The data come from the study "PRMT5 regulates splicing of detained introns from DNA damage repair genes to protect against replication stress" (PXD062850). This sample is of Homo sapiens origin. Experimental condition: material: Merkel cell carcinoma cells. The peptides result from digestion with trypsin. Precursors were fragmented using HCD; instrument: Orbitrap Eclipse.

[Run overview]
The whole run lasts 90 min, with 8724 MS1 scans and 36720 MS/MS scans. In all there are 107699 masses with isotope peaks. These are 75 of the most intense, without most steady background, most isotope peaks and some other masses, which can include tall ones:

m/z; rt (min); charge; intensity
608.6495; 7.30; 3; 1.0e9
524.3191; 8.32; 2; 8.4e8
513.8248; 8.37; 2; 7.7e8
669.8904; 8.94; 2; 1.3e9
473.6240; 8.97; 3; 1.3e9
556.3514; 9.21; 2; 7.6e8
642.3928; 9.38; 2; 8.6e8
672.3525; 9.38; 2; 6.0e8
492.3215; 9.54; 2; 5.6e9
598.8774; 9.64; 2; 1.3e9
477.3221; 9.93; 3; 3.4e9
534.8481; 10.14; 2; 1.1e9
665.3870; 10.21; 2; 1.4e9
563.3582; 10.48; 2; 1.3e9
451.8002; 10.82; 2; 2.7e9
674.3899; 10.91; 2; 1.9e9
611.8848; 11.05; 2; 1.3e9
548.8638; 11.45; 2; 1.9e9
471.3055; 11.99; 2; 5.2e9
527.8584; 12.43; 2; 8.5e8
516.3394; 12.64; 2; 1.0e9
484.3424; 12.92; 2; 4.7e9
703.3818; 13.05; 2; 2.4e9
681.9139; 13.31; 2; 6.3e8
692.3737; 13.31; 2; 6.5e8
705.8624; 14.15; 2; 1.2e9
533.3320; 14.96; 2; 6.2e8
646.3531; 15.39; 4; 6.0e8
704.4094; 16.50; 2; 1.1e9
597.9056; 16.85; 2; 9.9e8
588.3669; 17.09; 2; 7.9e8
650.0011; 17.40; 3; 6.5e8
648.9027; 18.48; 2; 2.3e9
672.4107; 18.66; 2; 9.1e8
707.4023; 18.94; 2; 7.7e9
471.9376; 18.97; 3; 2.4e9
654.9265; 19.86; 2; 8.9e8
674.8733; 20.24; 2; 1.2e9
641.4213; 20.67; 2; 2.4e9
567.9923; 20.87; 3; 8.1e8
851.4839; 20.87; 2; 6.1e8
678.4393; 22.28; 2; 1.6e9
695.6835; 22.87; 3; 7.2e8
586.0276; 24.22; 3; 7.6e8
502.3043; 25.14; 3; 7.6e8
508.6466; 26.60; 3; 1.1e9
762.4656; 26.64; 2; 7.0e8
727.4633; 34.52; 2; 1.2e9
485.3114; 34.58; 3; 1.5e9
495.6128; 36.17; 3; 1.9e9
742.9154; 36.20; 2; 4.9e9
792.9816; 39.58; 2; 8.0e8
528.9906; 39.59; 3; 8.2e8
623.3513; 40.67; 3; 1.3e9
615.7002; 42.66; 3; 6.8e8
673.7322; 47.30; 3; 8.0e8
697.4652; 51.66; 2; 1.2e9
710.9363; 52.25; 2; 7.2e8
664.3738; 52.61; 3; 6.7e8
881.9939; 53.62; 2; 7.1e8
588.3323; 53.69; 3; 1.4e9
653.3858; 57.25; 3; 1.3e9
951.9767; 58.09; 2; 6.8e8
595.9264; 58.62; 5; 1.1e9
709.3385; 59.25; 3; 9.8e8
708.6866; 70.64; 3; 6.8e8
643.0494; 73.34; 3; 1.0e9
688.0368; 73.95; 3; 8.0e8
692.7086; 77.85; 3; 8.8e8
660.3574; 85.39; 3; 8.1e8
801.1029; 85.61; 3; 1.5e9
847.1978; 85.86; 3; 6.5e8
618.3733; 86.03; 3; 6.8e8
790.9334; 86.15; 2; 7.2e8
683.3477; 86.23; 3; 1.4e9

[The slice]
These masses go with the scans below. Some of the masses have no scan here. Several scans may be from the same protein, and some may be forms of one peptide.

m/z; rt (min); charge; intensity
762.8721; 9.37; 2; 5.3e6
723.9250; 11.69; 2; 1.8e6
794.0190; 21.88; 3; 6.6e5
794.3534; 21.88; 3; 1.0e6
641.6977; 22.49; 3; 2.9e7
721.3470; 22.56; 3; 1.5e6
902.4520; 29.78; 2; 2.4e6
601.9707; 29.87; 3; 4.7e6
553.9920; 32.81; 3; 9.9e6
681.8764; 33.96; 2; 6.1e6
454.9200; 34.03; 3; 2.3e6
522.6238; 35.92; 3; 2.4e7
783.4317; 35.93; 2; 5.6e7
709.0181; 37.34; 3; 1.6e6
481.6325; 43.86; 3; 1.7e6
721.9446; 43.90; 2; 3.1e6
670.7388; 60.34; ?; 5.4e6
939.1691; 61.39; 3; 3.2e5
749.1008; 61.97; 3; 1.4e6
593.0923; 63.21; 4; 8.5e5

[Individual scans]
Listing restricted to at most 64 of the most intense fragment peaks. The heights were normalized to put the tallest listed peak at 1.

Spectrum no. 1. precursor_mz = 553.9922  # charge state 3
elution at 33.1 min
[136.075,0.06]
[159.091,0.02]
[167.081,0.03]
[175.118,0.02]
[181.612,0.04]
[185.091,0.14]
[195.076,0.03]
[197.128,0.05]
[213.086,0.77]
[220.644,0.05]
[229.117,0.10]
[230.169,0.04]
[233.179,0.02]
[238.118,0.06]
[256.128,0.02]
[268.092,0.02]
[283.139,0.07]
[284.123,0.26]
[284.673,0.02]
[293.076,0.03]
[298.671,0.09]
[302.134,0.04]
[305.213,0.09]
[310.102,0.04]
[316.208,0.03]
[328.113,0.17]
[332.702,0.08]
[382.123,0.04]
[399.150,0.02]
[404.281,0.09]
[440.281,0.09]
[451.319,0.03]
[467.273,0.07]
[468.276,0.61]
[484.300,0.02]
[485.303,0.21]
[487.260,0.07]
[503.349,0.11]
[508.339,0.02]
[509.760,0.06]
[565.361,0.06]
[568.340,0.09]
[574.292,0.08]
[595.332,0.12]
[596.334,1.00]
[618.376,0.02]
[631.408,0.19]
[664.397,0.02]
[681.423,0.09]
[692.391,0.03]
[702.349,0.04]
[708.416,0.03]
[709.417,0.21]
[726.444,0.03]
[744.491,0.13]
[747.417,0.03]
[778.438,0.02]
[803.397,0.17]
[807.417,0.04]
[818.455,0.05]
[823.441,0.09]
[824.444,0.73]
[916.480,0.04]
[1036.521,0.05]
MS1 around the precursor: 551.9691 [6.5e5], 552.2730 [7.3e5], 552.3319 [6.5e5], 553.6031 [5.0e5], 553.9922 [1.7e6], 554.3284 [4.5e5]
Likeliest peptide: (tmtpro)-VVQLITQSPSQR
Est. probability: 90%
Alternatives: none in contention
What each peak is:
[136.075,0.06] ?
[159.091,0.02] ?
[167.081,0.03] ?
[175.118,0.02] y1
[181.612,0.04] ?
[185.091,0.14] ?
[195.076,0.03] ?
[197.128,0.05] ?
[213.086,0.77] ?
[220.644,0.05] ?
[229.117,0.10] ?
[230.169,0.04] ?
[233.179,0.02] ?
[238.118,0.06] ?
[256.128,0.02] ?
[268.092,0.02] ?
[283.139,0.07] ?
[284.123,0.26] ?
[284.673,0.02] ?
[293.076,0.03] ?
[298.671,0.09] ?
[302.134,0.04] ?
[305.213,0.09] cleaved tag
[310.102,0.04] ?
[316.208,0.03] ?
[328.113,0.17] ?
[332.702,0.08] ?
[382.123,0.04] ?
[399.150,0.02] ?
[404.281,0.09] b1
[440.281,0.09] ?
[451.319,0.03] ?
[467.273,0.07] ?
[468.276,0.61] ?
[484.300,0.02] ?
[485.303,0.21] ?
[487.260,0.07] y4
[503.349,0.11] b2
[508.339,0.02] ?
[509.760,0.06] ?
[565.361,0.06] ?
[568.340,0.09] ?
[574.292,0.08] y5
[595.332,0.12] ?
[596.334,1.00] ?
[618.376,0.02] ?
[631.408,0.19] b3
[664.397,0.02] ?
[681.423,0.09] ?
[692.391,0.03] ?
[702.349,0.04] y6
[708.416,0.03] ?
[709.417,0.21] ?
[726.444,0.03] ?
[744.491,0.13] b4
[747.417,0.03] ?
[778.438,0.02] ?
[803.397,0.17] y7
[807.417,0.04] ?
[818.455,0.05] ?
[823.441,0.09] ?
[824.444,0.73] ?
[916.480,0.04] y8
[1036.521,0.05] ?
Probable co-eluting peptide: (tmtpro)-EIAEAYLGGK(tmtpro) (3+, m/z 553.66): 451.319 y1; 508.339 y2; 565.361 y3; 618.376 b3; 747.417 b4; 818.455 b5

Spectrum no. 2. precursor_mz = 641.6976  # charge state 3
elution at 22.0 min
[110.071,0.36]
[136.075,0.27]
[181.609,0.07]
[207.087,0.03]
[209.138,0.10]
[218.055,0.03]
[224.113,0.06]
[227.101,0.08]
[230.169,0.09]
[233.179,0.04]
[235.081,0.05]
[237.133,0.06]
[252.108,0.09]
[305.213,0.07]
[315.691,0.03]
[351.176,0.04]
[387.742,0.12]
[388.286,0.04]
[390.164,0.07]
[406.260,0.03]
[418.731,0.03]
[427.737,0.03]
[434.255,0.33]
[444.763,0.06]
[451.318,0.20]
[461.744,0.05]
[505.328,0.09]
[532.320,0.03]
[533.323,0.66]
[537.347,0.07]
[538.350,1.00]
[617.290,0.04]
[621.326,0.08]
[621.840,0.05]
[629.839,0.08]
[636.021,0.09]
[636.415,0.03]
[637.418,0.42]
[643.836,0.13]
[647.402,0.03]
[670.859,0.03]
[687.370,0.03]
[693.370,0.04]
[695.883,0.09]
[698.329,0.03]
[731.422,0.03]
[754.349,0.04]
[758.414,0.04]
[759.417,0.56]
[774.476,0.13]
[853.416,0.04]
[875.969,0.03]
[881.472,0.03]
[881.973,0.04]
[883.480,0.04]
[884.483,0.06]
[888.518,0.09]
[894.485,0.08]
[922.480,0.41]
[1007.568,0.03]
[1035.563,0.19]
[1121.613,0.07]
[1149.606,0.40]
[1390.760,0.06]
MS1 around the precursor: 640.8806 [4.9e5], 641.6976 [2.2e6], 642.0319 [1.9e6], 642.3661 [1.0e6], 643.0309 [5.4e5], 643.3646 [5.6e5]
Likeliest peptide: (tmtpro)-EVPEYLNHVSK(tmtpro)
Est. probability: 99%
Alternatives: none in contention
What each peak is:
[110.071,0.36] imm(H)
[136.075,0.27] imm(Y)
[181.609,0.07] ?
[207.087,0.03] ?
[209.138,0.10] int. HV-CO
[218.055,0.03] ?
[224.113,0.06] int. NH-CO
[227.101,0.08] int. PE
[230.169,0.09] ?
[233.179,0.04] ?
[235.081,0.05] ?
[237.133,0.06] int. HV
[252.108,0.09] int. NH
[305.213,0.07] cleaved tag
[315.691,0.03] ?
[351.176,0.04] int. NHV
[387.742,0.12] y4(2+)
[388.286,0.04] ?
[390.164,0.07] int. PEY
[406.260,0.03] a1
[418.731,0.03] ?
[427.737,0.03] ?
[434.255,0.33] b1
[444.763,0.06] y5(2+)
[451.318,0.20] y1
[461.744,0.05] ?
[505.328,0.09] a2
[532.320,0.03] ?
[533.323,0.66] b2
[537.347,0.07] ?
[538.350,1.00] y2
[617.290,0.04] int. PEYLN
[621.326,0.08] ?
[621.840,0.05] ?
[629.839,0.08] ?
[636.021,0.09] parent-NH3(3+)
[636.415,0.03] ?
[637.418,0.42] y3
[643.836,0.13] b8(2+)
[647.402,0.03] ?
[670.859,0.03] ?
[687.370,0.03] y9-NH3(2+)
[693.370,0.04] b9(2+)
[695.883,0.09] y9(2+)
[698.329,0.03] ?
[731.422,0.03] a4
[754.349,0.04] int. PEYLNH
[758.414,0.04] ?
[759.417,0.56] b4
[774.476,0.13] y4
[853.416,0.04] ?
[875.969,0.03] ?
[881.472,0.03] ?
[881.973,0.04] ?
[883.480,0.04] ?
[884.483,0.06] ?
[888.518,0.09] y5
[894.485,0.08] a5
[922.480,0.41] b5
[1007.568,0.03] a6
[1035.563,0.19] b6
[1121.613,0.07] a7
[1149.606,0.40] b7
[1390.760,0.06] y9

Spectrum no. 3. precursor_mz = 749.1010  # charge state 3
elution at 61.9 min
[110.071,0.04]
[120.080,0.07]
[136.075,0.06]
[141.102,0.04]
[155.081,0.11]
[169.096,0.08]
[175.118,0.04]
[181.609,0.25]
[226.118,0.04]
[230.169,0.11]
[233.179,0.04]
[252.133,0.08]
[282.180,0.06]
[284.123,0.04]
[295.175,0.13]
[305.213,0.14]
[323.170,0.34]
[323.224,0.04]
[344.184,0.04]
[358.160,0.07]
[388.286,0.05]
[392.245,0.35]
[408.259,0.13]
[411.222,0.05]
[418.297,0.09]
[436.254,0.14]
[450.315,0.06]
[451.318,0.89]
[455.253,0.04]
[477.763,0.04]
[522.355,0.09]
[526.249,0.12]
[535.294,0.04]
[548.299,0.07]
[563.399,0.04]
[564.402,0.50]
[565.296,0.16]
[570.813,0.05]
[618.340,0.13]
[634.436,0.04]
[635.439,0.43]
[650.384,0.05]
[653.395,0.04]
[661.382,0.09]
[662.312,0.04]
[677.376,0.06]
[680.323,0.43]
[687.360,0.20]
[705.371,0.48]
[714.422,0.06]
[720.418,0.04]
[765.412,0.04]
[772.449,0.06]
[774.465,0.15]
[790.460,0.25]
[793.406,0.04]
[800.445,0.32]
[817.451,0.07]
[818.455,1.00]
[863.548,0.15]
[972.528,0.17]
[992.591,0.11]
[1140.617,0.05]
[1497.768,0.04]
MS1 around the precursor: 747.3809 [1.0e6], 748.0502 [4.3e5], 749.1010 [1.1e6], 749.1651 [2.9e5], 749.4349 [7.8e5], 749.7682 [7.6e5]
Likeliest peptide: (tmtpro)-SPESLPGPALEDIAIK(tmtpro)
Est. probability: 99%
Alternatives: none in contention
What each peak is:
[110.071,0.04] ?
[120.080,0.07] ?
[136.075,0.06] ?
[141.102,0.04] int. PA-CO
[155.081,0.11] int. PG
[169.096,0.08] int. PA
[175.118,0.04] ?
[181.609,0.25] ?
[226.118,0.04] int. GPA
[230.169,0.11] ?
[233.179,0.04] ?
[252.133,0.08] int. PGP
[282.180,0.06] int. PAL
[284.123,0.04] ?
[295.175,0.13] ?
[305.213,0.14] cleaved tag
[323.170,0.34] int. PGPA
[323.224,0.04] ?
[344.184,0.04] ?
[358.160,0.07] int. LED
[388.286,0.05] ?
[392.245,0.35] b1
[408.259,0.13] ?
[411.222,0.05] int. PALE
[418.297,0.09] ?
[436.254,0.14] int. PGPAL
[450.315,0.06] ?
[451.318,0.89] y1
[455.253,0.04] ?
[477.763,0.04] ?
[522.355,0.09] ?
[526.249,0.12] int. PALED
[535.294,0.04] ?
[548.299,0.07] ?
[563.399,0.04] ?
[564.402,0.50] y2
[565.296,0.16] int. PGPALE
[570.813,0.05] ?
[618.340,0.13] b3
[634.436,0.04] ?
[635.439,0.43] y3
[650.384,0.05] ?
[653.395,0.04] ?
[661.382,0.09] ?
[662.312,0.04] ?
[677.376,0.06] a4
[680.323,0.43] ?
[687.360,0.20] b4-H2O
[705.371,0.48] b4
[714.422,0.06] y11(2+)
[720.418,0.04] ?
[765.412,0.04] ?
[772.449,0.06] ?
[774.465,0.15] ?
[790.460,0.25] a5
[793.406,0.04] ?
[800.445,0.32] b5-H2O
[817.451,0.07] ?
[818.455,1.00] b5
[863.548,0.15] y5
[972.528,0.17] b7
[992.591,0.11] y6
[1140.617,0.05] b9
[1497.768,0.04] b12

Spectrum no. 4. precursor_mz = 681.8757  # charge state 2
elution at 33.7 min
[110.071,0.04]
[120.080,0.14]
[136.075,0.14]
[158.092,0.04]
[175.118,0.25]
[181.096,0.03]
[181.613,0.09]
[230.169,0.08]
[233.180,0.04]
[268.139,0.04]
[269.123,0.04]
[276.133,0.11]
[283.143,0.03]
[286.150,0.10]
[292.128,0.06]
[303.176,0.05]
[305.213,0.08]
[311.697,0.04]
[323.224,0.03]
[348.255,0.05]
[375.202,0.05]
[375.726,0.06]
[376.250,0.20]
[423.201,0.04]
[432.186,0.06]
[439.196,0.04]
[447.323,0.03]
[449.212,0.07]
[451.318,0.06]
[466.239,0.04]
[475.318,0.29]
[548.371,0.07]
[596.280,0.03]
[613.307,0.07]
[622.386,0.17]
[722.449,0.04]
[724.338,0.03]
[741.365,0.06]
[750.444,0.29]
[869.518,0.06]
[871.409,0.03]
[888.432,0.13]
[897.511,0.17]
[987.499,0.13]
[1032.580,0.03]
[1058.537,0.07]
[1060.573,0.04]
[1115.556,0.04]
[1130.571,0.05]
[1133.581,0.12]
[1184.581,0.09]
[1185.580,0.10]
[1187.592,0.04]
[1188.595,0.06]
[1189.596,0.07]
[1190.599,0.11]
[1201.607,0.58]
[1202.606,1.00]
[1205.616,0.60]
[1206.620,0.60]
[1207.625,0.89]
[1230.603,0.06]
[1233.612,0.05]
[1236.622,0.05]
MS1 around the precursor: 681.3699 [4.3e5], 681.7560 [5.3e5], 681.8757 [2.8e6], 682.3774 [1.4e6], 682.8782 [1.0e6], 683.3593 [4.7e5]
Likeliest peptide: (tmtpro)-AVFQFYQR
Est. probability: 99%
Alternatives: none in contention
What each peak is:
[110.071,0.04] ?
[120.080,0.14] imm(F)
[136.075,0.14] imm(Y)
[158.092,0.04] y1-NH3
[175.118,0.25] y1
[181.096,0.03] ?
[181.613,0.09] ?
[230.169,0.08] ?
[233.180,0.04] ?
[268.139,0.04] ?
[269.123,0.04] ?
[276.133,0.11] ?
[283.143,0.03] ?
[286.150,0.10] y2-NH3
[292.128,0.06] ?
[303.176,0.05] y2
[305.213,0.08] cleaved tag
[311.697,0.04] ?
[323.224,0.03] ?
[348.255,0.05] a1
[375.202,0.05] int. VFQ
[375.726,0.06] ?
[376.250,0.20] b1
[423.201,0.04] int. FQF
[432.186,0.06] ?
[439.196,0.04] int. QFY
[447.323,0.03] a2
[449.212,0.07] y3-NH3
[451.318,0.06] ?
[466.239,0.04] y3
[475.318,0.29] b2
[548.371,0.07] ?
[596.280,0.03] y4-NH3
[613.307,0.07] y4
[622.386,0.17] b3
[722.449,0.04] a4
[724.338,0.03] y5-NH3
[741.365,0.06] y5
[750.444,0.29] b4
[869.518,0.06] a5
[871.409,0.03] y6-NH3
[888.432,0.13] y6
[897.511,0.17] b5
[987.499,0.13] y7
[1032.580,0.03] a6
[1058.537,0.07] ?
[1060.573,0.04] b6
[1115.556,0.04] ?
[1130.571,0.05] ?
[1133.581,0.12] ?
[1184.581,0.09] ?
[1185.580,0.10] ?
[1187.592,0.04] ?
[1188.595,0.06] ?
[1189.596,0.07] ?
[1190.599,0.11] ?
[1201.607,0.58] ?
[1202.606,1.00] ?
[1205.616,0.60] ?
[1206.620,0.60] ?
[1207.625,0.89] ?
[1230.603,0.06] ?
[1233.612,0.05] ?
[1236.622,0.05] ?

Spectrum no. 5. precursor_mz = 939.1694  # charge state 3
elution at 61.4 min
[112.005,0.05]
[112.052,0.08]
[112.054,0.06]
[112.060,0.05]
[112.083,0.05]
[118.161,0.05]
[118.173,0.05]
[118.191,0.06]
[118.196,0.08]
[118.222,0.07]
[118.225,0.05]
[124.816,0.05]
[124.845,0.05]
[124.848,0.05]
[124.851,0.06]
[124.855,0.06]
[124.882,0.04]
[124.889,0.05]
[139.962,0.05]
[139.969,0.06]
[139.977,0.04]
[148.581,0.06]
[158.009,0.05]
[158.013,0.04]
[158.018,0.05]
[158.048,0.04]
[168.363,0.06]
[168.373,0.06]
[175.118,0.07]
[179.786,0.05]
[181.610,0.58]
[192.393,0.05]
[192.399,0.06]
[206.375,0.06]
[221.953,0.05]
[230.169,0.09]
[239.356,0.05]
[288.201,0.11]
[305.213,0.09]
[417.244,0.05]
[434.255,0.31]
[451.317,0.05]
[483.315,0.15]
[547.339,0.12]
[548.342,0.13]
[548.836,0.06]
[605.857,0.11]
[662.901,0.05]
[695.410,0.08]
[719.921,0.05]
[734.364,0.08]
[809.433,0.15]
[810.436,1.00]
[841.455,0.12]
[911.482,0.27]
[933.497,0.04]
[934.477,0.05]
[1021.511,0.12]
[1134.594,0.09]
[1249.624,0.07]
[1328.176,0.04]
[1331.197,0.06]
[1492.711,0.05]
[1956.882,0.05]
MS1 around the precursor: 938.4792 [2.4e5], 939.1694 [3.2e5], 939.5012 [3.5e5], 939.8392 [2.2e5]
Likeliest peptide: (tmtpro)-K(tmtpro)LDMNLNEDISSLSTEELR
Est. probability: 99%
Alternatives: none in contention
What each peak is:
[112.005,0.05] ?
[112.052,0.08] ?
[112.054,0.06] ?
[112.060,0.05] ?
[112.083,0.05] ?
[118.161,0.05] ?
[118.173,0.05] ?
[118.191,0.06] ?
[118.196,0.08] ?
[118.222,0.07] ?
[118.225,0.05] ?
[124.816,0.05] ?
[124.845,0.05] ?
[124.848,0.05] ?
[124.851,0.06] ?
[124.855,0.06] ?
[124.882,0.04] ?
[124.889,0.05] ?
[139.962,0.05] ?
[139.969,0.06] ?
[139.977,0.04] ?
[148.581,0.06] ?
[158.009,0.05] ?
[158.013,0.04] ?
[158.018,0.05] ?
[158.048,0.04] ?
[168.363,0.06] ?
[168.373,0.06] ?
[175.118,0.07] y1
[179.786,0.05] ?
[181.610,0.58] ?
[192.393,0.05] ?
[192.399,0.06] ?
[206.375,0.06] ?
[221.953,0.05] ?
[230.169,0.09] ?
[239.356,0.05] ?
[288.201,0.11] y2
[305.213,0.09] cleaved tag
[417.244,0.05] y3
[434.255,0.31] ?
[451.317,0.05] ?
[483.315,0.15] b3(2+)
[547.339,0.12] ?
[548.342,0.13] ?
[548.836,0.06] b4(2+)
[605.857,0.11] b5(2+)
[662.901,0.05] ?
[695.410,0.08] ?
[719.921,0.05] ?
[734.364,0.08] y6
[809.433,0.15] ?
[810.436,1.00] ?
[841.455,0.12] b9(2+)
[911.482,0.27] ?
[933.497,0.04] parent-NH3(3+)
[934.477,0.05] y8
[1021.511,0.12] y9
[1134.594,0.09] y10
[1249.624,0.07] y11
[1328.176,0.04] ?
[1331.197,0.06] ?
[1492.711,0.05] y13
[1956.882,0.05] ?

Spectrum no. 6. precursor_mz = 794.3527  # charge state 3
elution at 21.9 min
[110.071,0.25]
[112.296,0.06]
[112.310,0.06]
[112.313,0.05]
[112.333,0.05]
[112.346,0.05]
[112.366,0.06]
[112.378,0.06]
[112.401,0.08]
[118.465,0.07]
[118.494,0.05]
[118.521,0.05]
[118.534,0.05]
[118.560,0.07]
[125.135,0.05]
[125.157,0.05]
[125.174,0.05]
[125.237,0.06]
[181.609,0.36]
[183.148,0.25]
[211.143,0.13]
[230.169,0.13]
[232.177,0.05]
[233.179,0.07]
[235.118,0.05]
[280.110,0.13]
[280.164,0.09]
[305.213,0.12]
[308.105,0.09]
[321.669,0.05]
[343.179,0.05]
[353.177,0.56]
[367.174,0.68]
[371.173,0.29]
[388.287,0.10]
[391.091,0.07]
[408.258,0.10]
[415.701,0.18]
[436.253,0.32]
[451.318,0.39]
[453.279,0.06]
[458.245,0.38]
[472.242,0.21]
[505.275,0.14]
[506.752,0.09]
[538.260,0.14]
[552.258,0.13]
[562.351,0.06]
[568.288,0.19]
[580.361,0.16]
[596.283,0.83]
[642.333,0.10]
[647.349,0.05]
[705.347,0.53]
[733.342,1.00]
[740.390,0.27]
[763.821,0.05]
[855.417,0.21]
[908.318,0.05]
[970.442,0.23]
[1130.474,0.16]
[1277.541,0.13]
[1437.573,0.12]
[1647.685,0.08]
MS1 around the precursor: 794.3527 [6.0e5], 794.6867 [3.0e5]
Likeliest peptide: (tmtpro)-MC(cam)HPLC(cam)FC(cam)DDC(cam)EK(tmtpro) isolated at M+1
Est. probability: 99%
Alternatives: none in contention
What each peak is:
[110.071,0.25] imm(H)
[112.296,0.06] ?
[112.310,0.06] ?
[112.313,0.05] ?
[112.333,0.05] ?
[112.346,0.05] ?
[112.366,0.06] ?
[112.378,0.06] ?
[112.401,0.08] ?
[118.465,0.07] ?
[118.494,0.05] ?
[118.521,0.05] ?
[118.534,0.05] ?
[118.560,0.07] ?
[125.135,0.05] ?
[125.157,0.05] ?
[125.174,0.05] ?
[125.237,0.06] ?
[181.609,0.36] ?
[183.148,0.25] int. PL-CO
[211.143,0.13] int. PL
[230.169,0.13] ?
[232.177,0.05] ?
[233.179,0.07] ?
[235.118,0.05] int. HP
[280.110,0.13] int. C(cam)F-CO
[280.164,0.09] ?
[305.213,0.12] cleaved tag
[308.105,0.09] int. C(cam)F
[321.669,0.05] ?
[343.179,0.05] ?
[353.177,0.56] ?
[367.174,0.68] b3(2+)
[371.173,0.29] int. PLC(cam)
[388.287,0.10] ?
[391.091,0.07] int. C(cam)DD
[408.258,0.10] a1
[415.701,0.18] b4(2+)
[436.253,0.32] b1
[451.318,0.39] y1
[453.279,0.06] ?
[458.245,0.38] ?
[472.242,0.21] b5(2+)
[505.275,0.14] ?
[506.752,0.09] ?
[538.260,0.14] ?
[552.258,0.13] b6(2+)
[562.351,0.06] y2-H2O
[568.288,0.19] a2
[580.361,0.16] y2
[596.283,0.83] b2
[642.333,0.10] ?
[647.349,0.05] ?
[705.347,0.53] a3
[733.342,1.00] b3
[740.390,0.27] y3
[763.821,0.05] ?
[855.417,0.21] y4
[908.318,0.05] ?
[970.442,0.23] y5
[1130.474,0.16] y6
[1277.541,0.13] y7
[1437.573,0.12] y8
[1647.685,0.08] ?

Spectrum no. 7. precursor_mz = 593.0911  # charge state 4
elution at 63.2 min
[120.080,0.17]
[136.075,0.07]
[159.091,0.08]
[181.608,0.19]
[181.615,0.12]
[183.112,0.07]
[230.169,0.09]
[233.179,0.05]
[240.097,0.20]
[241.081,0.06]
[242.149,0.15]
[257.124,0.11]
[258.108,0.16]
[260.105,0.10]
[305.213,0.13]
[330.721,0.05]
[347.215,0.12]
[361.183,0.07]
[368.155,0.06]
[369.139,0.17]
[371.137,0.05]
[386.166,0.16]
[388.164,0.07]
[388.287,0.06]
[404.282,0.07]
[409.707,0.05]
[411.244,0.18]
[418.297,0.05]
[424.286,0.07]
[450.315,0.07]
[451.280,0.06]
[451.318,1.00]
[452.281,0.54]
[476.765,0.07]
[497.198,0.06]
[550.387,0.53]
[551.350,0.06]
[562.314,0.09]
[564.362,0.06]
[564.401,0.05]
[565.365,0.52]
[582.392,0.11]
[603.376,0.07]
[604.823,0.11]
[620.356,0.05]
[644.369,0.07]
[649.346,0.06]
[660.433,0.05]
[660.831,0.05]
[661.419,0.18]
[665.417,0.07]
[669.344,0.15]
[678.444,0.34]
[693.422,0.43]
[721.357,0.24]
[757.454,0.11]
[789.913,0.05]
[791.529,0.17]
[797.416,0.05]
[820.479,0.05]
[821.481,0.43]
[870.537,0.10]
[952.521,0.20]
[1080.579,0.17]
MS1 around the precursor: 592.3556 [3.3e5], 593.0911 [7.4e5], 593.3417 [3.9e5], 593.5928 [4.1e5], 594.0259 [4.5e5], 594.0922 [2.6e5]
Likeliest peptide: (tmtpro)-FLQQMQQEQIIQVK(tmtpro)
Est. probability: 99%
Alternatives: none in contention
What each peak is:
[120.080,0.17] imm(F)
[136.075,0.07] ?
[159.091,0.08] ?
[181.608,0.19] ?
[181.615,0.12] ?
[183.112,0.07] ?
[230.169,0.09] ?
[233.179,0.05] ?
[240.097,0.20] int. QE-H2O
[241.081,0.06] ?
[242.149,0.15] int. LQ
[257.124,0.11] int. QQ
[258.108,0.16] int. QE
[260.105,0.10] int. QM
[305.213,0.13] cleaved tag
[330.721,0.05] ?
[347.215,0.12] ?
[361.183,0.07] ?
[368.155,0.06] int. QQE-H2O
[369.139,0.17] ?
[371.137,0.05] ?
[386.166,0.16] int. QQE
[388.164,0.07] int. QQM
[388.287,0.06] ?
[404.282,0.07] ?
[409.707,0.05] ?
[411.244,0.18] ?
[418.297,0.05] ?
[424.286,0.07] a1
[450.315,0.07] ?
[451.280,0.06] ?
[451.318,1.00] y1
[452.281,0.54] b1
[476.765,0.07] ?
[497.198,0.06] ?
[550.387,0.53] y2
[551.350,0.06] ?
[562.314,0.09] ?
[564.362,0.06] ?
[564.401,0.05] ?
[565.365,0.52] b2
[582.392,0.11] ?
[603.376,0.07] ?
[604.823,0.11] ?
[620.356,0.05] ?
[644.369,0.07] ?
[649.346,0.06] ?
[660.433,0.05] y3-H2O
[660.831,0.05] ?
[661.419,0.18] y3-NH3
[665.417,0.07] ?
[669.344,0.15] ?
[678.444,0.34] y3
[693.422,0.43] b3
[721.357,0.24] ?
[757.454,0.11] ?
[789.913,0.05] ?
[791.529,0.17] y4
[797.416,0.05] ?
[820.479,0.05] ?
[821.481,0.43] b4
[870.537,0.10] ?
[952.521,0.20] b5
[1080.579,0.17] b6

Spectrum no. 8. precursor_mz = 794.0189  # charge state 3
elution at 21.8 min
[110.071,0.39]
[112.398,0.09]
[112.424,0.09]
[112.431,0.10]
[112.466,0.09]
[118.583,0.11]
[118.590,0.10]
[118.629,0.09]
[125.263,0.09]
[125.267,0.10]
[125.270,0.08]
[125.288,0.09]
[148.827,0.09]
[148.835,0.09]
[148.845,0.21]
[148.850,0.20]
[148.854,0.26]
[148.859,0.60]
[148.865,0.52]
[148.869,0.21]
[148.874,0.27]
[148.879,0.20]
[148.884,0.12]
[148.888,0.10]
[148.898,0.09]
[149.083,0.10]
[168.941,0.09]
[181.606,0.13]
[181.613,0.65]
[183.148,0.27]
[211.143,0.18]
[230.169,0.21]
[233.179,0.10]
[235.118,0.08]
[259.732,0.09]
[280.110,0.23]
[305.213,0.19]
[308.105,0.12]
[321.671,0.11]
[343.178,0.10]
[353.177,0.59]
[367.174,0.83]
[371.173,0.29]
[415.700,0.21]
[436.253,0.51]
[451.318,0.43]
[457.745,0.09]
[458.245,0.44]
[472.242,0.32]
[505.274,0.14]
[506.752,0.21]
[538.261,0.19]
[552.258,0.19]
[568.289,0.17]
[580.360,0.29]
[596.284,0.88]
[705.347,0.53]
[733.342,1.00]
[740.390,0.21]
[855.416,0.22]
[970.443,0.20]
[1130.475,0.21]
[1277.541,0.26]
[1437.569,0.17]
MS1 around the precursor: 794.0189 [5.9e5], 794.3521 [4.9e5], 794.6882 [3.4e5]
Likeliest peptide: (tmtpro)-MC(cam)HPLC(cam)FC(cam)DDC(cam)EK(tmtpro)
Est. probability: 99%
Alternatives: none in contention
What each peak is:
[110.071,0.39] imm(H)
[112.398,0.09] ?
[112.424,0.09] ?
[112.431,0.10] ?
[112.466,0.09] ?
[118.583,0.11] ?
[118.590,0.10] ?
[118.629,0.09] ?
[125.263,0.09] ?
[125.267,0.10] ?
[125.270,0.08] ?
[125.288,0.09] ?
[148.827,0.09] ?
[148.835,0.09] ?
[148.845,0.21] ?
[148.850,0.20] ?
[148.854,0.26] ?
[148.859,0.60] ?
[148.865,0.52] ?
[148.869,0.21] ?
[148.874,0.27] ?
[148.879,0.20] ?
[148.884,0.12] ?
[148.888,0.10] ?
[148.898,0.09] ?
[149.083,0.10] ?
[168.941,0.09] ?
[181.606,0.13] ?
[181.613,0.65] ?
[183.148,0.27] int. PL-CO
[211.143,0.18] int. PL
[230.169,0.21] ?
[233.179,0.10] ?
[235.118,0.08] int. HP
[259.732,0.09] ?
[280.110,0.23] int. C(cam)F-CO
[305.213,0.19] cleaved tag
[308.105,0.12] int. C(cam)F
[321.671,0.11] ?
[343.178,0.10] ?
[353.177,0.59] ?
[367.174,0.83] b3(2+)
[371.173,0.29] int. PLC(cam)
[415.700,0.21] b4(2+)
[436.253,0.51] b1
[451.318,0.43] y1
[457.745,0.09] ?
[458.245,0.44] ?
[472.242,0.32] b5(2+)
[505.274,0.14] ?
[506.752,0.21] ?
[538.261,0.19] ?
[552.258,0.19] b6(2+)
[568.289,0.17] a2
[580.360,0.29] y2
[596.284,0.88] b2
[705.347,0.53] a3
[733.342,1.00] b3
[740.390,0.21] y3
[855.416,0.22] y4
[970.443,0.20] y5
[1130.475,0.21] y6
[1277.541,0.26] y7
[1437.569,0.17] y8

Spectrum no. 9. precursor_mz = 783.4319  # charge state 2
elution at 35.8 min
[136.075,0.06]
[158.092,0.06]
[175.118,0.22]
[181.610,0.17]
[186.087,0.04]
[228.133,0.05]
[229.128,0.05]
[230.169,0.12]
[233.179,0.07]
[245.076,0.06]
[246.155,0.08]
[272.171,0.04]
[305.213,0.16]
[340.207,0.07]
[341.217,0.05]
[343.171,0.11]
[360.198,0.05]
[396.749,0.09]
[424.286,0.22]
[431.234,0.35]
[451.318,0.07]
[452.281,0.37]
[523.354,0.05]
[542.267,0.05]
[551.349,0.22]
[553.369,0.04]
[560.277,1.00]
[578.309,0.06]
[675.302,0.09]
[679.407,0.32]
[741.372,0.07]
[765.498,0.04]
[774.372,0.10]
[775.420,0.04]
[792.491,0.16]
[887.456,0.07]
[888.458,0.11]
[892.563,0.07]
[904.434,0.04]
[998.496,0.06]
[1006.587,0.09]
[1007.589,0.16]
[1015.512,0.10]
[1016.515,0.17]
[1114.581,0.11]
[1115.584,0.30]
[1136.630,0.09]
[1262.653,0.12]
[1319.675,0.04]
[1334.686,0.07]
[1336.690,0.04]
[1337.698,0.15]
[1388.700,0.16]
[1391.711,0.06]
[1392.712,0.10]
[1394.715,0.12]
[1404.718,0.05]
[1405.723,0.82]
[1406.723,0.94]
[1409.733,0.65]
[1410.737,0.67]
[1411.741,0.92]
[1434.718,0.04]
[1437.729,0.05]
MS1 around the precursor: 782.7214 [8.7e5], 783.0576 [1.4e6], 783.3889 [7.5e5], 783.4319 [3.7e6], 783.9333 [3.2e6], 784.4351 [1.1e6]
Likeliest peptide: (tmtpro)-FVQIVDEANAR
Est. probability: 99%
Alternatives: none in contention
What each peak is:
[136.075,0.06] ?
[158.092,0.06] y1-NH3
[175.118,0.22] y1
[181.610,0.17] ?
[186.087,0.04] ?
[228.133,0.05] ?
[229.128,0.05] y2-NH3
[230.169,0.12] ?
[233.179,0.07] ?
[245.076,0.06] ?
[246.155,0.08] y2
[272.171,0.04] ?
[305.213,0.16] cleaved tag
[340.207,0.07] ?
[341.217,0.05] int. VQI
[343.171,0.11] y3-NH3
[360.198,0.05] y3
[396.749,0.09] ?
[424.286,0.22] a1
[431.234,0.35] y4
[451.318,0.07] ?
[452.281,0.37] b1
[523.354,0.05] a2
[542.267,0.05] y5-H2O
[551.349,0.22] b2
[553.369,0.04] ?
[560.277,1.00] y5
[578.309,0.06] ?
[675.302,0.09] y6
[679.407,0.32] b3
[741.372,0.07] ?
[765.498,0.04] ?
[774.372,0.10] y7
[775.420,0.04] ?
[792.491,0.16] b4
[887.456,0.07] y8
[888.458,0.11] ?
[892.563,0.07] ?
[904.434,0.04] ?
[998.496,0.06] ?
[1006.587,0.09] b6
[1007.589,0.16] ?
[1015.512,0.10] y9
[1016.515,0.17] ?
[1114.581,0.11] y10
[1115.584,0.30] ?
[1136.630,0.09] ?
[1262.653,0.12] ?
[1319.675,0.04] ?
[1334.686,0.07] ?
[1336.690,0.04] ?
[1337.698,0.15] ?
[1388.700,0.16] ?
[1391.711,0.06] ?
[1392.712,0.10] ?
[1394.715,0.12] ?
[1404.718,0.05] ?
[1405.723,0.82] ?
[1406.723,0.94] ?
[1409.733,0.65] ?
[1410.737,0.67] ?
[1411.741,0.92] ?
[1434.718,0.04] ?
[1437.729,0.05] ?

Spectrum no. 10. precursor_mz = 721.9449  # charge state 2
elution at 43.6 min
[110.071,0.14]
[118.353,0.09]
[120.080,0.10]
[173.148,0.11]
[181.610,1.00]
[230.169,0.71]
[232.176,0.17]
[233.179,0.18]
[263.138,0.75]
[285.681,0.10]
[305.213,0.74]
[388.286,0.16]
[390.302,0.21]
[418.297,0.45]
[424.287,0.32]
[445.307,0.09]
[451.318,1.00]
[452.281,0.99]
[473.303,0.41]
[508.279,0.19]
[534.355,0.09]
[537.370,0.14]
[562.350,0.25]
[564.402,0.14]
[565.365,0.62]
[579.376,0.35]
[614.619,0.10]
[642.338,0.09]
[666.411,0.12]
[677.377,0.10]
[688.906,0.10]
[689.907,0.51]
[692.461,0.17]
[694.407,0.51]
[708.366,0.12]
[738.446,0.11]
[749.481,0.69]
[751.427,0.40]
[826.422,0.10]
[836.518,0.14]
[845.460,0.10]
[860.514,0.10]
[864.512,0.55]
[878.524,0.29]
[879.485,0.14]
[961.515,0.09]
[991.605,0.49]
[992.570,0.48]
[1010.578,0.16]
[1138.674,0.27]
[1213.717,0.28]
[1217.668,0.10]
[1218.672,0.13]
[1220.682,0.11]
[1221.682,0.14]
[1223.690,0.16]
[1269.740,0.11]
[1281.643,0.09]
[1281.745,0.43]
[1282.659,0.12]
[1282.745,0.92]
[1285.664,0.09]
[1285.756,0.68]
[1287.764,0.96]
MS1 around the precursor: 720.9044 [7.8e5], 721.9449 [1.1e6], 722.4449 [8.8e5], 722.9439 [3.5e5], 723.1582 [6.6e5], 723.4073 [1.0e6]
Likeliest peptide: (tmtpro)-FLEGLQK(tmtpro)
Est. probability: 99%
Alternatives: none in contention
What each peak is:
[110.071,0.14] ?
[118.353,0.09] ?
[120.080,0.10] imm(F)
[173.148,0.11] ?
[181.610,1.00] ?
[230.169,0.71] ?
[232.176,0.17] ?
[233.179,0.18] ?
[263.138,0.75] ?
[285.681,0.10] ?
[305.213,0.74] cleaved tag
[388.286,0.16] ?
[390.302,0.21] ?
[418.297,0.45] ?
[424.287,0.32] a1
[445.307,0.09] ?
[451.318,1.00] y1
[452.281,0.99] b1
[473.303,0.41] ?
[508.279,0.19] ?
[534.355,0.09] ?
[537.370,0.14] a2
[562.350,0.25] y2-NH3
[564.402,0.14] ?
[565.365,0.62] b2
[579.376,0.35] y2
[614.619,0.10] ?
[642.338,0.09] ?
[666.411,0.12] a3
[677.377,0.10] ?
[688.906,0.10] ?
[689.907,0.51] ?
[692.461,0.17] y3
[694.407,0.51] b3
[708.366,0.12] ?
[738.446,0.11] ?
[749.481,0.69] y4
[751.427,0.40] b4
[826.422,0.10] ?
[836.518,0.14] a5
[845.460,0.10] ?
[860.514,0.10] y5-H2O
[864.512,0.55] b5
[878.524,0.29] y5
[879.485,0.14] ?
[961.515,0.09] ?
[991.605,0.49] y6
[992.570,0.48] b6
[1010.578,0.16] ?
[1138.674,0.27] ?
[1213.717,0.28] ?
[1217.668,0.10] ?
[1218.672,0.13] ?
[1220.682,0.11] ?
[1221.682,0.14] ?
[1223.690,0.16] ?
[1269.740,0.11] ?
[1281.643,0.09] ?
[1281.745,0.43] ?
[1282.659,0.12] ?
[1282.745,0.92] ?
[1285.664,0.09] ?
[1285.756,0.68] ?
[1287.764,0.96] ?

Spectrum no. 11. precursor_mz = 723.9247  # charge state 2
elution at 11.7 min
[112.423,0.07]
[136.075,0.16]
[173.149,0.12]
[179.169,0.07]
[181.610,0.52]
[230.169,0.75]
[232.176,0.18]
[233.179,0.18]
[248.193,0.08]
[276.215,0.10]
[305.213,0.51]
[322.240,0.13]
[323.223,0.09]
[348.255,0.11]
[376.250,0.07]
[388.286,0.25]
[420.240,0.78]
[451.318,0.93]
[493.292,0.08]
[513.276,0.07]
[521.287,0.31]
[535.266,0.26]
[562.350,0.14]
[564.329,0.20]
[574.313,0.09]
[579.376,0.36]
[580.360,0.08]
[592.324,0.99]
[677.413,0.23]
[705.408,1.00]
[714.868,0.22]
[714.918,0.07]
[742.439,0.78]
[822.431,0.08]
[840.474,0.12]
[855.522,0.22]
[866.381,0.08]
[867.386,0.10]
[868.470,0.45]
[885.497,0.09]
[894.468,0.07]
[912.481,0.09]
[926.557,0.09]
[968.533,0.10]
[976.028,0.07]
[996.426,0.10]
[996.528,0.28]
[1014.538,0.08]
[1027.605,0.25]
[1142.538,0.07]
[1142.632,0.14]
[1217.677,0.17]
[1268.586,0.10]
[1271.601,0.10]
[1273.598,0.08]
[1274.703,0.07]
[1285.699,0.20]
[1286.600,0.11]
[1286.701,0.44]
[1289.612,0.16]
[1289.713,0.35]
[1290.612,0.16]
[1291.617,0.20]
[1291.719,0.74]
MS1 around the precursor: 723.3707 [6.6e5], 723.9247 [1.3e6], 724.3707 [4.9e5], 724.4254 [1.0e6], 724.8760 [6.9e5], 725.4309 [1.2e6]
Likeliest peptide: (tmtpro)-DTAIYQK(tmtpro)
Est. probability: 99%
Alternatives: none in contention
What each peak is:
[112.423,0.07] ?
[136.075,0.16] imm(Y)
[173.149,0.12] ?
[179.169,0.07] ?
[181.610,0.52] ?
[230.169,0.75] ?
[232.176,0.18] ?
[233.179,0.18] ?
[248.193,0.08] ?
[276.215,0.10] ?
[305.213,0.51] cleaved tag
[322.240,0.13] ?
[323.223,0.09] ?
[348.255,0.11] ?
[376.250,0.07] ?
[388.286,0.25] ?
[420.240,0.78] b1
[451.318,0.93] y1
[493.292,0.08] a2
[513.276,0.07] ?
[521.287,0.31] b2
[535.266,0.26] ?
[562.350,0.14] y2-NH3
[564.329,0.20] a3
[574.313,0.09] b3-H2O
[579.376,0.36] y2
[580.360,0.08] ?
[592.324,0.99] b3
[677.413,0.23] a4
[705.408,1.00] b4
[714.868,0.22] ?
[714.918,0.07] parent-H2O(2+)
[742.439,0.78] y3
[822.431,0.08] ?
[840.474,0.12] a5
[855.522,0.22] y4
[866.381,0.08] ?
[867.386,0.10] ?
[868.470,0.45] b5
[885.497,0.09] ?
[894.468,0.07] ?
[912.481,0.09] ?
[926.557,0.09] y5
[968.533,0.10] a6
[976.028,0.07] ?
[996.426,0.10] ?
[996.528,0.28] b6
[1014.538,0.08] ?
[1027.605,0.25] y6
[1142.538,0.07] ?
[1142.632,0.14] ?
[1217.677,0.17] ?
[1268.586,0.10] ?
[1271.601,0.10] ?
[1273.598,0.08] ?
[1274.703,0.07] ?
[1285.699,0.20] ?
[1286.600,0.11] ?
[1286.701,0.44] ?
[1289.612,0.16] ?
[1289.713,0.35] ?
[1290.612,0.16] ?
[1291.617,0.20] ?
[1291.719,0.74] ?

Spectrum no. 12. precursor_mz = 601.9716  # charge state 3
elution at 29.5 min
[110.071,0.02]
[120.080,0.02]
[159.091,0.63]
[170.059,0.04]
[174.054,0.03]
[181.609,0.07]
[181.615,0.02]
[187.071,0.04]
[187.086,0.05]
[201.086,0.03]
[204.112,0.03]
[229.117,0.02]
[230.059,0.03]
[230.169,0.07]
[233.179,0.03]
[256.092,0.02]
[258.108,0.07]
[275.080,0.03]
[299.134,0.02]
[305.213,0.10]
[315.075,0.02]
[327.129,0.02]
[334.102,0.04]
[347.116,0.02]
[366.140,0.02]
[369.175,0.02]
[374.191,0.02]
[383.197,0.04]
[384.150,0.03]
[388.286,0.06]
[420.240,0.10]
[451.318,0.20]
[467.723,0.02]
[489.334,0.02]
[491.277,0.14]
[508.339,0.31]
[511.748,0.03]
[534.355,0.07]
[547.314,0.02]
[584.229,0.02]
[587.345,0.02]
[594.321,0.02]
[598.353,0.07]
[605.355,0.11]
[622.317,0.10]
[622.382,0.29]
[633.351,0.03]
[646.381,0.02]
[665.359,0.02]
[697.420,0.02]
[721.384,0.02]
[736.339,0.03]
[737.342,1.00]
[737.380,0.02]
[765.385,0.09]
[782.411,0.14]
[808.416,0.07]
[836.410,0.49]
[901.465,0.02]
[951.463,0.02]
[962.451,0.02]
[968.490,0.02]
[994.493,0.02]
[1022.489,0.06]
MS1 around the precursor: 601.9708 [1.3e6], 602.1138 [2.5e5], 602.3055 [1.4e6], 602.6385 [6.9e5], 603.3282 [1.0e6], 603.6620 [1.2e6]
Likeliest peptide: (tmtpro)-DAMDVWC(cam)NGK(tmtpro)
Est. probability: 99%
Alternatives: none in contention
What each peak is:
[110.071,0.02] ?
[120.080,0.02] ?
[159.091,0.63] imm(W)
[170.059,0.04] ?
[174.054,0.03] ?
[181.609,0.07] ?
[181.615,0.02] ?
[187.071,0.04] ?
[187.086,0.05] ?
[201.086,0.03] ?
[204.112,0.03] ?
[229.117,0.02] ?
[230.059,0.03] ?
[230.169,0.07] ?
[233.179,0.03] ?
[256.092,0.02] ?
[258.108,0.07] ?
[275.080,0.03] int. C(cam)N
[299.134,0.02] ?
[305.213,0.10] cleaved tag
[315.075,0.02] ?
[327.129,0.02] ?
[334.102,0.04] ?
[347.116,0.02] int. WC(cam)
[366.140,0.02] ?
[369.175,0.02] ?
[374.191,0.02] ?
[383.197,0.04] y4-NH3(2+)
[384.150,0.03] ?
[388.286,0.06] ?
[420.240,0.10] b1
[451.318,0.20] y1
[467.723,0.02] ?
[489.334,0.02] ?
[491.277,0.14] b2
[508.339,0.31] y2
[511.748,0.03] ?
[534.355,0.07] ?
[547.314,0.02] ?
[584.229,0.02] ?
[587.345,0.02] ?
[594.321,0.02] a3
[598.353,0.07] ?
[605.355,0.11] y3-NH3
[622.317,0.10] b3
[622.382,0.29] y3
[633.351,0.03] ?
[646.381,0.02] ?
[665.359,0.02] ?
[697.420,0.02] ?
[721.384,0.02] ?
[736.339,0.03] ?
[737.342,1.00] b4
[737.380,0.02] ?
[765.385,0.09] y4-NH3
[782.411,0.14] y4
[808.416,0.07] a5
[836.410,0.49] b5
[901.465,0.02] ?
[951.463,0.02] y5-NH3
[962.451,0.02] ?
[968.490,0.02] y5
[994.493,0.02] a6
[1022.489,0.06] b6

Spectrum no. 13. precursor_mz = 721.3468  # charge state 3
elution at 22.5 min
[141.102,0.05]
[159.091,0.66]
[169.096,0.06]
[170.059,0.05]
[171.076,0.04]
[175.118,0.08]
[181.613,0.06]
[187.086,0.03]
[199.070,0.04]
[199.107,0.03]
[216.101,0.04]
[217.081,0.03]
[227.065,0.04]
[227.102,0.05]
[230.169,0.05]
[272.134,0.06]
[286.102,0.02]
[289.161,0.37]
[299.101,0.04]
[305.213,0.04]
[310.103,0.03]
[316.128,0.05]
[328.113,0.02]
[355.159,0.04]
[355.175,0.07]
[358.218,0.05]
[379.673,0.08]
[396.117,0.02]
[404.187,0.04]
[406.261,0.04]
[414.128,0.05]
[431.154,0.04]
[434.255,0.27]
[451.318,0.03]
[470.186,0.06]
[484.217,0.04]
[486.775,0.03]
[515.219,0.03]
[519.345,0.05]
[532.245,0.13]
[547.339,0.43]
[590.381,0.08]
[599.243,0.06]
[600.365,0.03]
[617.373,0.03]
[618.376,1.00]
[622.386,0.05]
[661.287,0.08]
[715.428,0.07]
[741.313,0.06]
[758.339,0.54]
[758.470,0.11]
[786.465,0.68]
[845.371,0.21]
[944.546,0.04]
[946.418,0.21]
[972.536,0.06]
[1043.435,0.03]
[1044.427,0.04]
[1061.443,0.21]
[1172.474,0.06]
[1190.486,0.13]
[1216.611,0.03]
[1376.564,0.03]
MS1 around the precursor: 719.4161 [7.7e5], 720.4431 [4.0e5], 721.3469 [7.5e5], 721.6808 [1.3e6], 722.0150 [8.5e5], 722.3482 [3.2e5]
Likeliest peptide: (tmtpro)-ELAPAWEDTSPEQDNR
Est. probability: 99%
Alternatives: none in contention
What each peak is:
[141.102,0.05] int. AP-CO
[159.091,0.66] imm(W)
[169.096,0.06] int. AP
[170.059,0.05] ?
[171.076,0.04] ?
[175.118,0.08] y1
[181.613,0.06] ?
[187.086,0.03] ?
[199.070,0.04] int. DT-H2O
[199.107,0.03] int. PE-CO
[216.101,0.04] ?
[217.081,0.03] int. DT
[227.065,0.04] ?
[227.102,0.05] int. PE
[230.169,0.05] ?
[272.134,0.06] y2-NH3
[286.102,0.02] ?
[289.161,0.37] y2
[299.101,0.04] ?
[305.213,0.04] cleaved tag
[310.103,0.03] ?
[316.128,0.05] int. WE
[328.113,0.02] ?
[355.159,0.04] int. PEQ
[355.175,0.07] int. PAW
[358.218,0.05] ?
[379.673,0.08] y6(2+)
[396.117,0.02] ?
[404.187,0.04] y3
[406.261,0.04] a1
[414.128,0.05] ?
[431.154,0.04] int. WED
[434.255,0.27] b1
[451.318,0.03] ?
[470.186,0.06] int. PEQD
[484.217,0.04] int. PAWE
[486.775,0.03] ?
[515.219,0.03] y4-NH3
[519.345,0.05] a2
[532.245,0.13] y4
[547.339,0.43] b2
[590.381,0.08] a3
[599.243,0.06] int. PAWED
[600.365,0.03] b3-H2O
[617.373,0.03] ?
[618.376,1.00] b3
[622.386,0.05] ?
[661.287,0.08] y5
[715.428,0.07] b4
[741.313,0.06] y6-NH3
[758.339,0.54] y6
[758.470,0.11] a5
[786.465,0.68] b5
[845.371,0.21] y7
[944.546,0.04] a6
[946.418,0.21] y8
[972.536,0.06] b6
[1043.435,0.03] y9-H2O
[1044.427,0.04] y9-NH3
[1061.443,0.21] y9
[1172.474,0.06] y10-H2O
[1190.486,0.13] y10
[1216.611,0.03] b8
[1376.564,0.03] y11

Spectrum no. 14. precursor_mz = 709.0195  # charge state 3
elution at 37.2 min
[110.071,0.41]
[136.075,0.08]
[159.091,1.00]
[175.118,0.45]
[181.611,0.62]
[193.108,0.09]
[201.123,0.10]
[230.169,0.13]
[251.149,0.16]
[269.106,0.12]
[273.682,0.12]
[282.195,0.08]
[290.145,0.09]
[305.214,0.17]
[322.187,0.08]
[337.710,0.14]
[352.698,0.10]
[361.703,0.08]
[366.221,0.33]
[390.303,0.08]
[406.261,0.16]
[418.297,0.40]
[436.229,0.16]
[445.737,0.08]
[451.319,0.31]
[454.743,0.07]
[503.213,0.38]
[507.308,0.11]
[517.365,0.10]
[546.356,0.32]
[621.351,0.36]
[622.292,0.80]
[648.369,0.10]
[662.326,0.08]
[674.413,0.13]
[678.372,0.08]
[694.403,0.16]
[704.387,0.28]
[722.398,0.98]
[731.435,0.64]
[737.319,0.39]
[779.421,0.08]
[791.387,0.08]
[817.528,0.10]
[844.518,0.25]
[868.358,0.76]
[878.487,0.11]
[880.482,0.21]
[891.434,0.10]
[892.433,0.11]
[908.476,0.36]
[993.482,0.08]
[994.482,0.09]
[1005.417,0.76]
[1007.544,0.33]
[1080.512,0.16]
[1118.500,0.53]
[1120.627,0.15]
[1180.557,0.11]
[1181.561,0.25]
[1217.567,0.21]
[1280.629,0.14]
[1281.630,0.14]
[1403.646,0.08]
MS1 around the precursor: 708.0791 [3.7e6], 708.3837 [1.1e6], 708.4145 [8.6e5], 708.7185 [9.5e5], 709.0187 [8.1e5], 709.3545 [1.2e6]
Likeliest peptide: (tmtpro)-TTNTWVLHMDGENFR
Est. probability: 99%
Alternatives: none in contention
What each peak is:
[110.071,0.41] imm(H)
[136.075,0.08] ?
[159.091,1.00] imm(W)
[175.118,0.45] y1
[181.611,0.62] ?
[193.108,0.09] ?
[201.123,0.10] ?
[230.169,0.13] ?
[251.149,0.16] int. LH
[269.106,0.12] int. HM
[273.682,0.12] ?
[282.195,0.08] ?
[290.145,0.09] ?
[305.214,0.17] cleaved tag
[322.187,0.08] y2
[337.710,0.14] ?
[352.698,0.10] ?
[361.703,0.08] ?
[366.221,0.33] ?
[390.303,0.08] ?
[406.261,0.16] b1
[418.297,0.40] ?
[436.229,0.16] y3
[445.737,0.08] ?
[451.319,0.31] ?
[454.743,0.07] ?
[503.213,0.38] y8(2+)
[507.308,0.11] b2
[517.365,0.10] ?
[546.356,0.32] ?
[621.351,0.36] b3
[622.292,0.80] y5
[648.369,0.10] ?
[662.326,0.08] ?
[674.413,0.13] ?
[678.372,0.08] ?
[694.403,0.16] a4
[704.387,0.28] b4-H2O
[722.398,0.98] b4
[731.435,0.64] ?
[737.319,0.39] y6
[779.421,0.08] ?
[791.387,0.08] ?
[817.528,0.10] ?
[844.518,0.25] ?
[868.358,0.76] y7
[878.487,0.11] ?
[880.482,0.21] a5
[891.434,0.10] ?
[892.433,0.11] ?
[908.476,0.36] b5
[993.482,0.08] ?
[994.482,0.09] ?
[1005.417,0.76] y8
[1007.544,0.33] b6
[1080.512,0.16] ?
[1118.500,0.53] y9
[1120.627,0.15] b7
[1180.557,0.11] ?
[1181.561,0.25] ?
[1217.567,0.21] y10
[1280.629,0.14] ?
[1281.630,0.14] ?
[1403.646,0.08] y11
Probable co-eluting peptide: (tmtpro)-LQQGIVTSTTQQMIDR (3+, m/z 708.38): 290.145 y2; 546.356 b2; 662.326 y5; 674.413 b3; 731.435 b4; 844.518 b5; 891.434 y7; 1180.557 y10

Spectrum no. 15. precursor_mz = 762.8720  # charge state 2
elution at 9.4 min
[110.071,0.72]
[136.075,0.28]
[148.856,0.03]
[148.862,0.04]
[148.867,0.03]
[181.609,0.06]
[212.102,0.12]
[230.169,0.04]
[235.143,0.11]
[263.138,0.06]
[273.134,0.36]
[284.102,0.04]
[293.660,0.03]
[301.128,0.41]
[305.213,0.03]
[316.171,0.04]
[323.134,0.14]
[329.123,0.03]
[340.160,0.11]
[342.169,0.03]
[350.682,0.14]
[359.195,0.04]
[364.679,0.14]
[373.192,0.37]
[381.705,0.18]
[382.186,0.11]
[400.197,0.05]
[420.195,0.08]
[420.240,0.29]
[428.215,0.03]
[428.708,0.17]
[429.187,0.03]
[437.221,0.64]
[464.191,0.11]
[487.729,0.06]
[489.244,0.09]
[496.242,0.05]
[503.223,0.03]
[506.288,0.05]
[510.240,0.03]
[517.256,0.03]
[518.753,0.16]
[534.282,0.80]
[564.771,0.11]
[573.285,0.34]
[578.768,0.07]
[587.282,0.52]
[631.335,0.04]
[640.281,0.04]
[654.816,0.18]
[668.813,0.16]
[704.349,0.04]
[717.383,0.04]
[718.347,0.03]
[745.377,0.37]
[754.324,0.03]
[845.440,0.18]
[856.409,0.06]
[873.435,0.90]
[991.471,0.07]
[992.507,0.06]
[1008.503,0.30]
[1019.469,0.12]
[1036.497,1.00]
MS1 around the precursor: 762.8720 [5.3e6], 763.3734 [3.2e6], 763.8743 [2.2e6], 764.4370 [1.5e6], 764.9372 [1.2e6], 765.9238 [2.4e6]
Likeliest peptide: (tmtpro)-DNPNQYHYVA
Est. probability: 99%
Alternatives: none in contention
What each peak is:
[110.071,0.72] imm(H)
[136.075,0.28] imm(Y)
[148.856,0.03] ?
[148.862,0.04] ?
[148.867,0.03] ?
[181.609,0.06] ?
[212.102,0.12] int. NP
[230.169,0.04] ?
[235.143,0.11] int. YV-CO
[263.138,0.06] int. YV
[273.134,0.36] int. YH-CO
[284.102,0.04] ?
[293.660,0.03] ?
[301.128,0.41] int. YH
[305.213,0.03] cleaved tag
[316.171,0.04] ?
[323.134,0.14] ?
[329.123,0.03] ?
[340.160,0.11] int. PNQ
[342.169,0.03] ?
[350.682,0.14] ?
[359.195,0.04] ?
[364.679,0.14] ?
[373.192,0.37] ?
[381.705,0.18] ?
[382.186,0.11] ?
[400.197,0.05] int. HYV
[420.195,0.08] ?
[420.240,0.29] b1
[428.215,0.03] ?
[428.708,0.17] ?
[429.187,0.03] int. QYH
[437.221,0.64] ?
[464.191,0.11] int. YHY
[487.729,0.06] ?
[489.244,0.09] y4
[496.242,0.05] ?
[503.223,0.03] int. PNQY
[506.288,0.05] a2
[510.240,0.03] ?
[517.256,0.03] b2-NH3
[518.753,0.16] ?
[534.282,0.80] b2
[564.771,0.11] ?
[573.285,0.34] ?
[578.768,0.07] b7-NH3(2+)
[587.282,0.52] b7(2+)
[631.335,0.04] b3
[640.281,0.04] int. PNQYH
[654.816,0.18] ?
[668.813,0.16] b8(2+)
[704.349,0.04] ?
[717.383,0.04] a4
[718.347,0.03] b9(2+)
[745.377,0.37] b4
[754.324,0.03] ?
[845.440,0.18] a5
[856.409,0.06] b5-NH3
[873.435,0.90] b5
[991.471,0.07] ?
[992.507,0.06] ?
[1008.503,0.30] a6
[1019.469,0.12] b6-NH3
[1036.497,1.00] b6

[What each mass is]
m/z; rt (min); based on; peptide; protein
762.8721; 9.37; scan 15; (tmtpro)-DNPNQYHYVA; CUL4A
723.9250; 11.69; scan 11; (tmtpro)-DTAIYQK(tmtpro); MAP1A
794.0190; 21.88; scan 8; (tmtpro)-MC(cam)HPLC(cam)FC(cam)DDC(cam)EK(tmtpro); ANKRD27
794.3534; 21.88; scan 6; (tmtpro)-MC(cam)HPLC(cam)FC(cam)DDC(cam)EK(tmtpro) isolated at M+1; ANKRD27
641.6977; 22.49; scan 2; (tmtpro)-EVPEYLNHVSK(tmtpro); CUL4A
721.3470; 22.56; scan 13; (tmtpro)-ELAPAWEDTSPEQDNR; MAP1A
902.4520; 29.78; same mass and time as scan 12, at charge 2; (tmtpro)-DAMDVWC(cam)NGK(tmtpro); FAIM
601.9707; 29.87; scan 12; (tmtpro)-DAMDVWC(cam)NGK(tmtpro); FAIM
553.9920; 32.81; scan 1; (tmtpro)-VVQLITQSPSQR; ANKRD27
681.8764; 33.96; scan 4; (tmtpro)-AVFQFYQR; DUSP23
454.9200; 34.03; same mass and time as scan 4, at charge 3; (tmtpro)-AVFQFYQR; DUSP23
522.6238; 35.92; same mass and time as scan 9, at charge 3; (tmtpro)-FVQIVDEANAR; DUSP23
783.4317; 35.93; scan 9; (tmtpro)-FVQIVDEANAR; DUSP23
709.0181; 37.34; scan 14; (tmtpro)-TTNTWVLHMDGENFR; FAIM
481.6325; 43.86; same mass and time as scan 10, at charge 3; (tmtpro)-FLEGLQK(tmtpro); OGFOD1 (or a close relative)
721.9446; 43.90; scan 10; (tmtpro)-FLEGLQK(tmtpro); OGFOD1 (or a close relative)
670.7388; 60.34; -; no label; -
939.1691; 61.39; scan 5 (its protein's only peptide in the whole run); (tmtpro)-K(tmtpro)LDMNLNEDISSLSTEELR; RUNDC1 (rests on one peptide)
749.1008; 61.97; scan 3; (tmtpro)-SPESLPGPALEDIAIK(tmtpro); MAP1A
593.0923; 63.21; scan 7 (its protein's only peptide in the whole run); (tmtpro)-FLQQMQQEQIIQVK(tmtpro); EIF2D (rests on one peptide)

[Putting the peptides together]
- Scans 1, 6 and 8: 2 peptides of Ankyrin repeat domain-containing protein 27 (ANKRD27, Q96NW4). These scans cover residues 290-301 and 430-442 of its 1050 residues.
- Scans 2 and 15: 2 peptides of Cullin-4A (CUL4A, Q13619). These scans cover residues 255-265 and 750-759 of its 759 residues.
- Scans 3, 11 and 13: 3 peptides of Microtubule-associated protein 1A (MAP1A, P78559). These scans cover residues 1326-1341, 1384-1390 and 1666-1681 of its 2803 residues.
- Scans 4 and 9: 2 peptides of Dual specificity protein phosphatase 23 (DUSP23, Q9BVJ7). These scans cover residues 77-87 and 141-148 of its 150 residues.
- Scans 12 and 14: 2 peptides of Fas apoptotic inhibitory molecule 1 (FAIM, Q9NVQ4). These scans cover residues 96-110 and 116-125 of its 179 residues.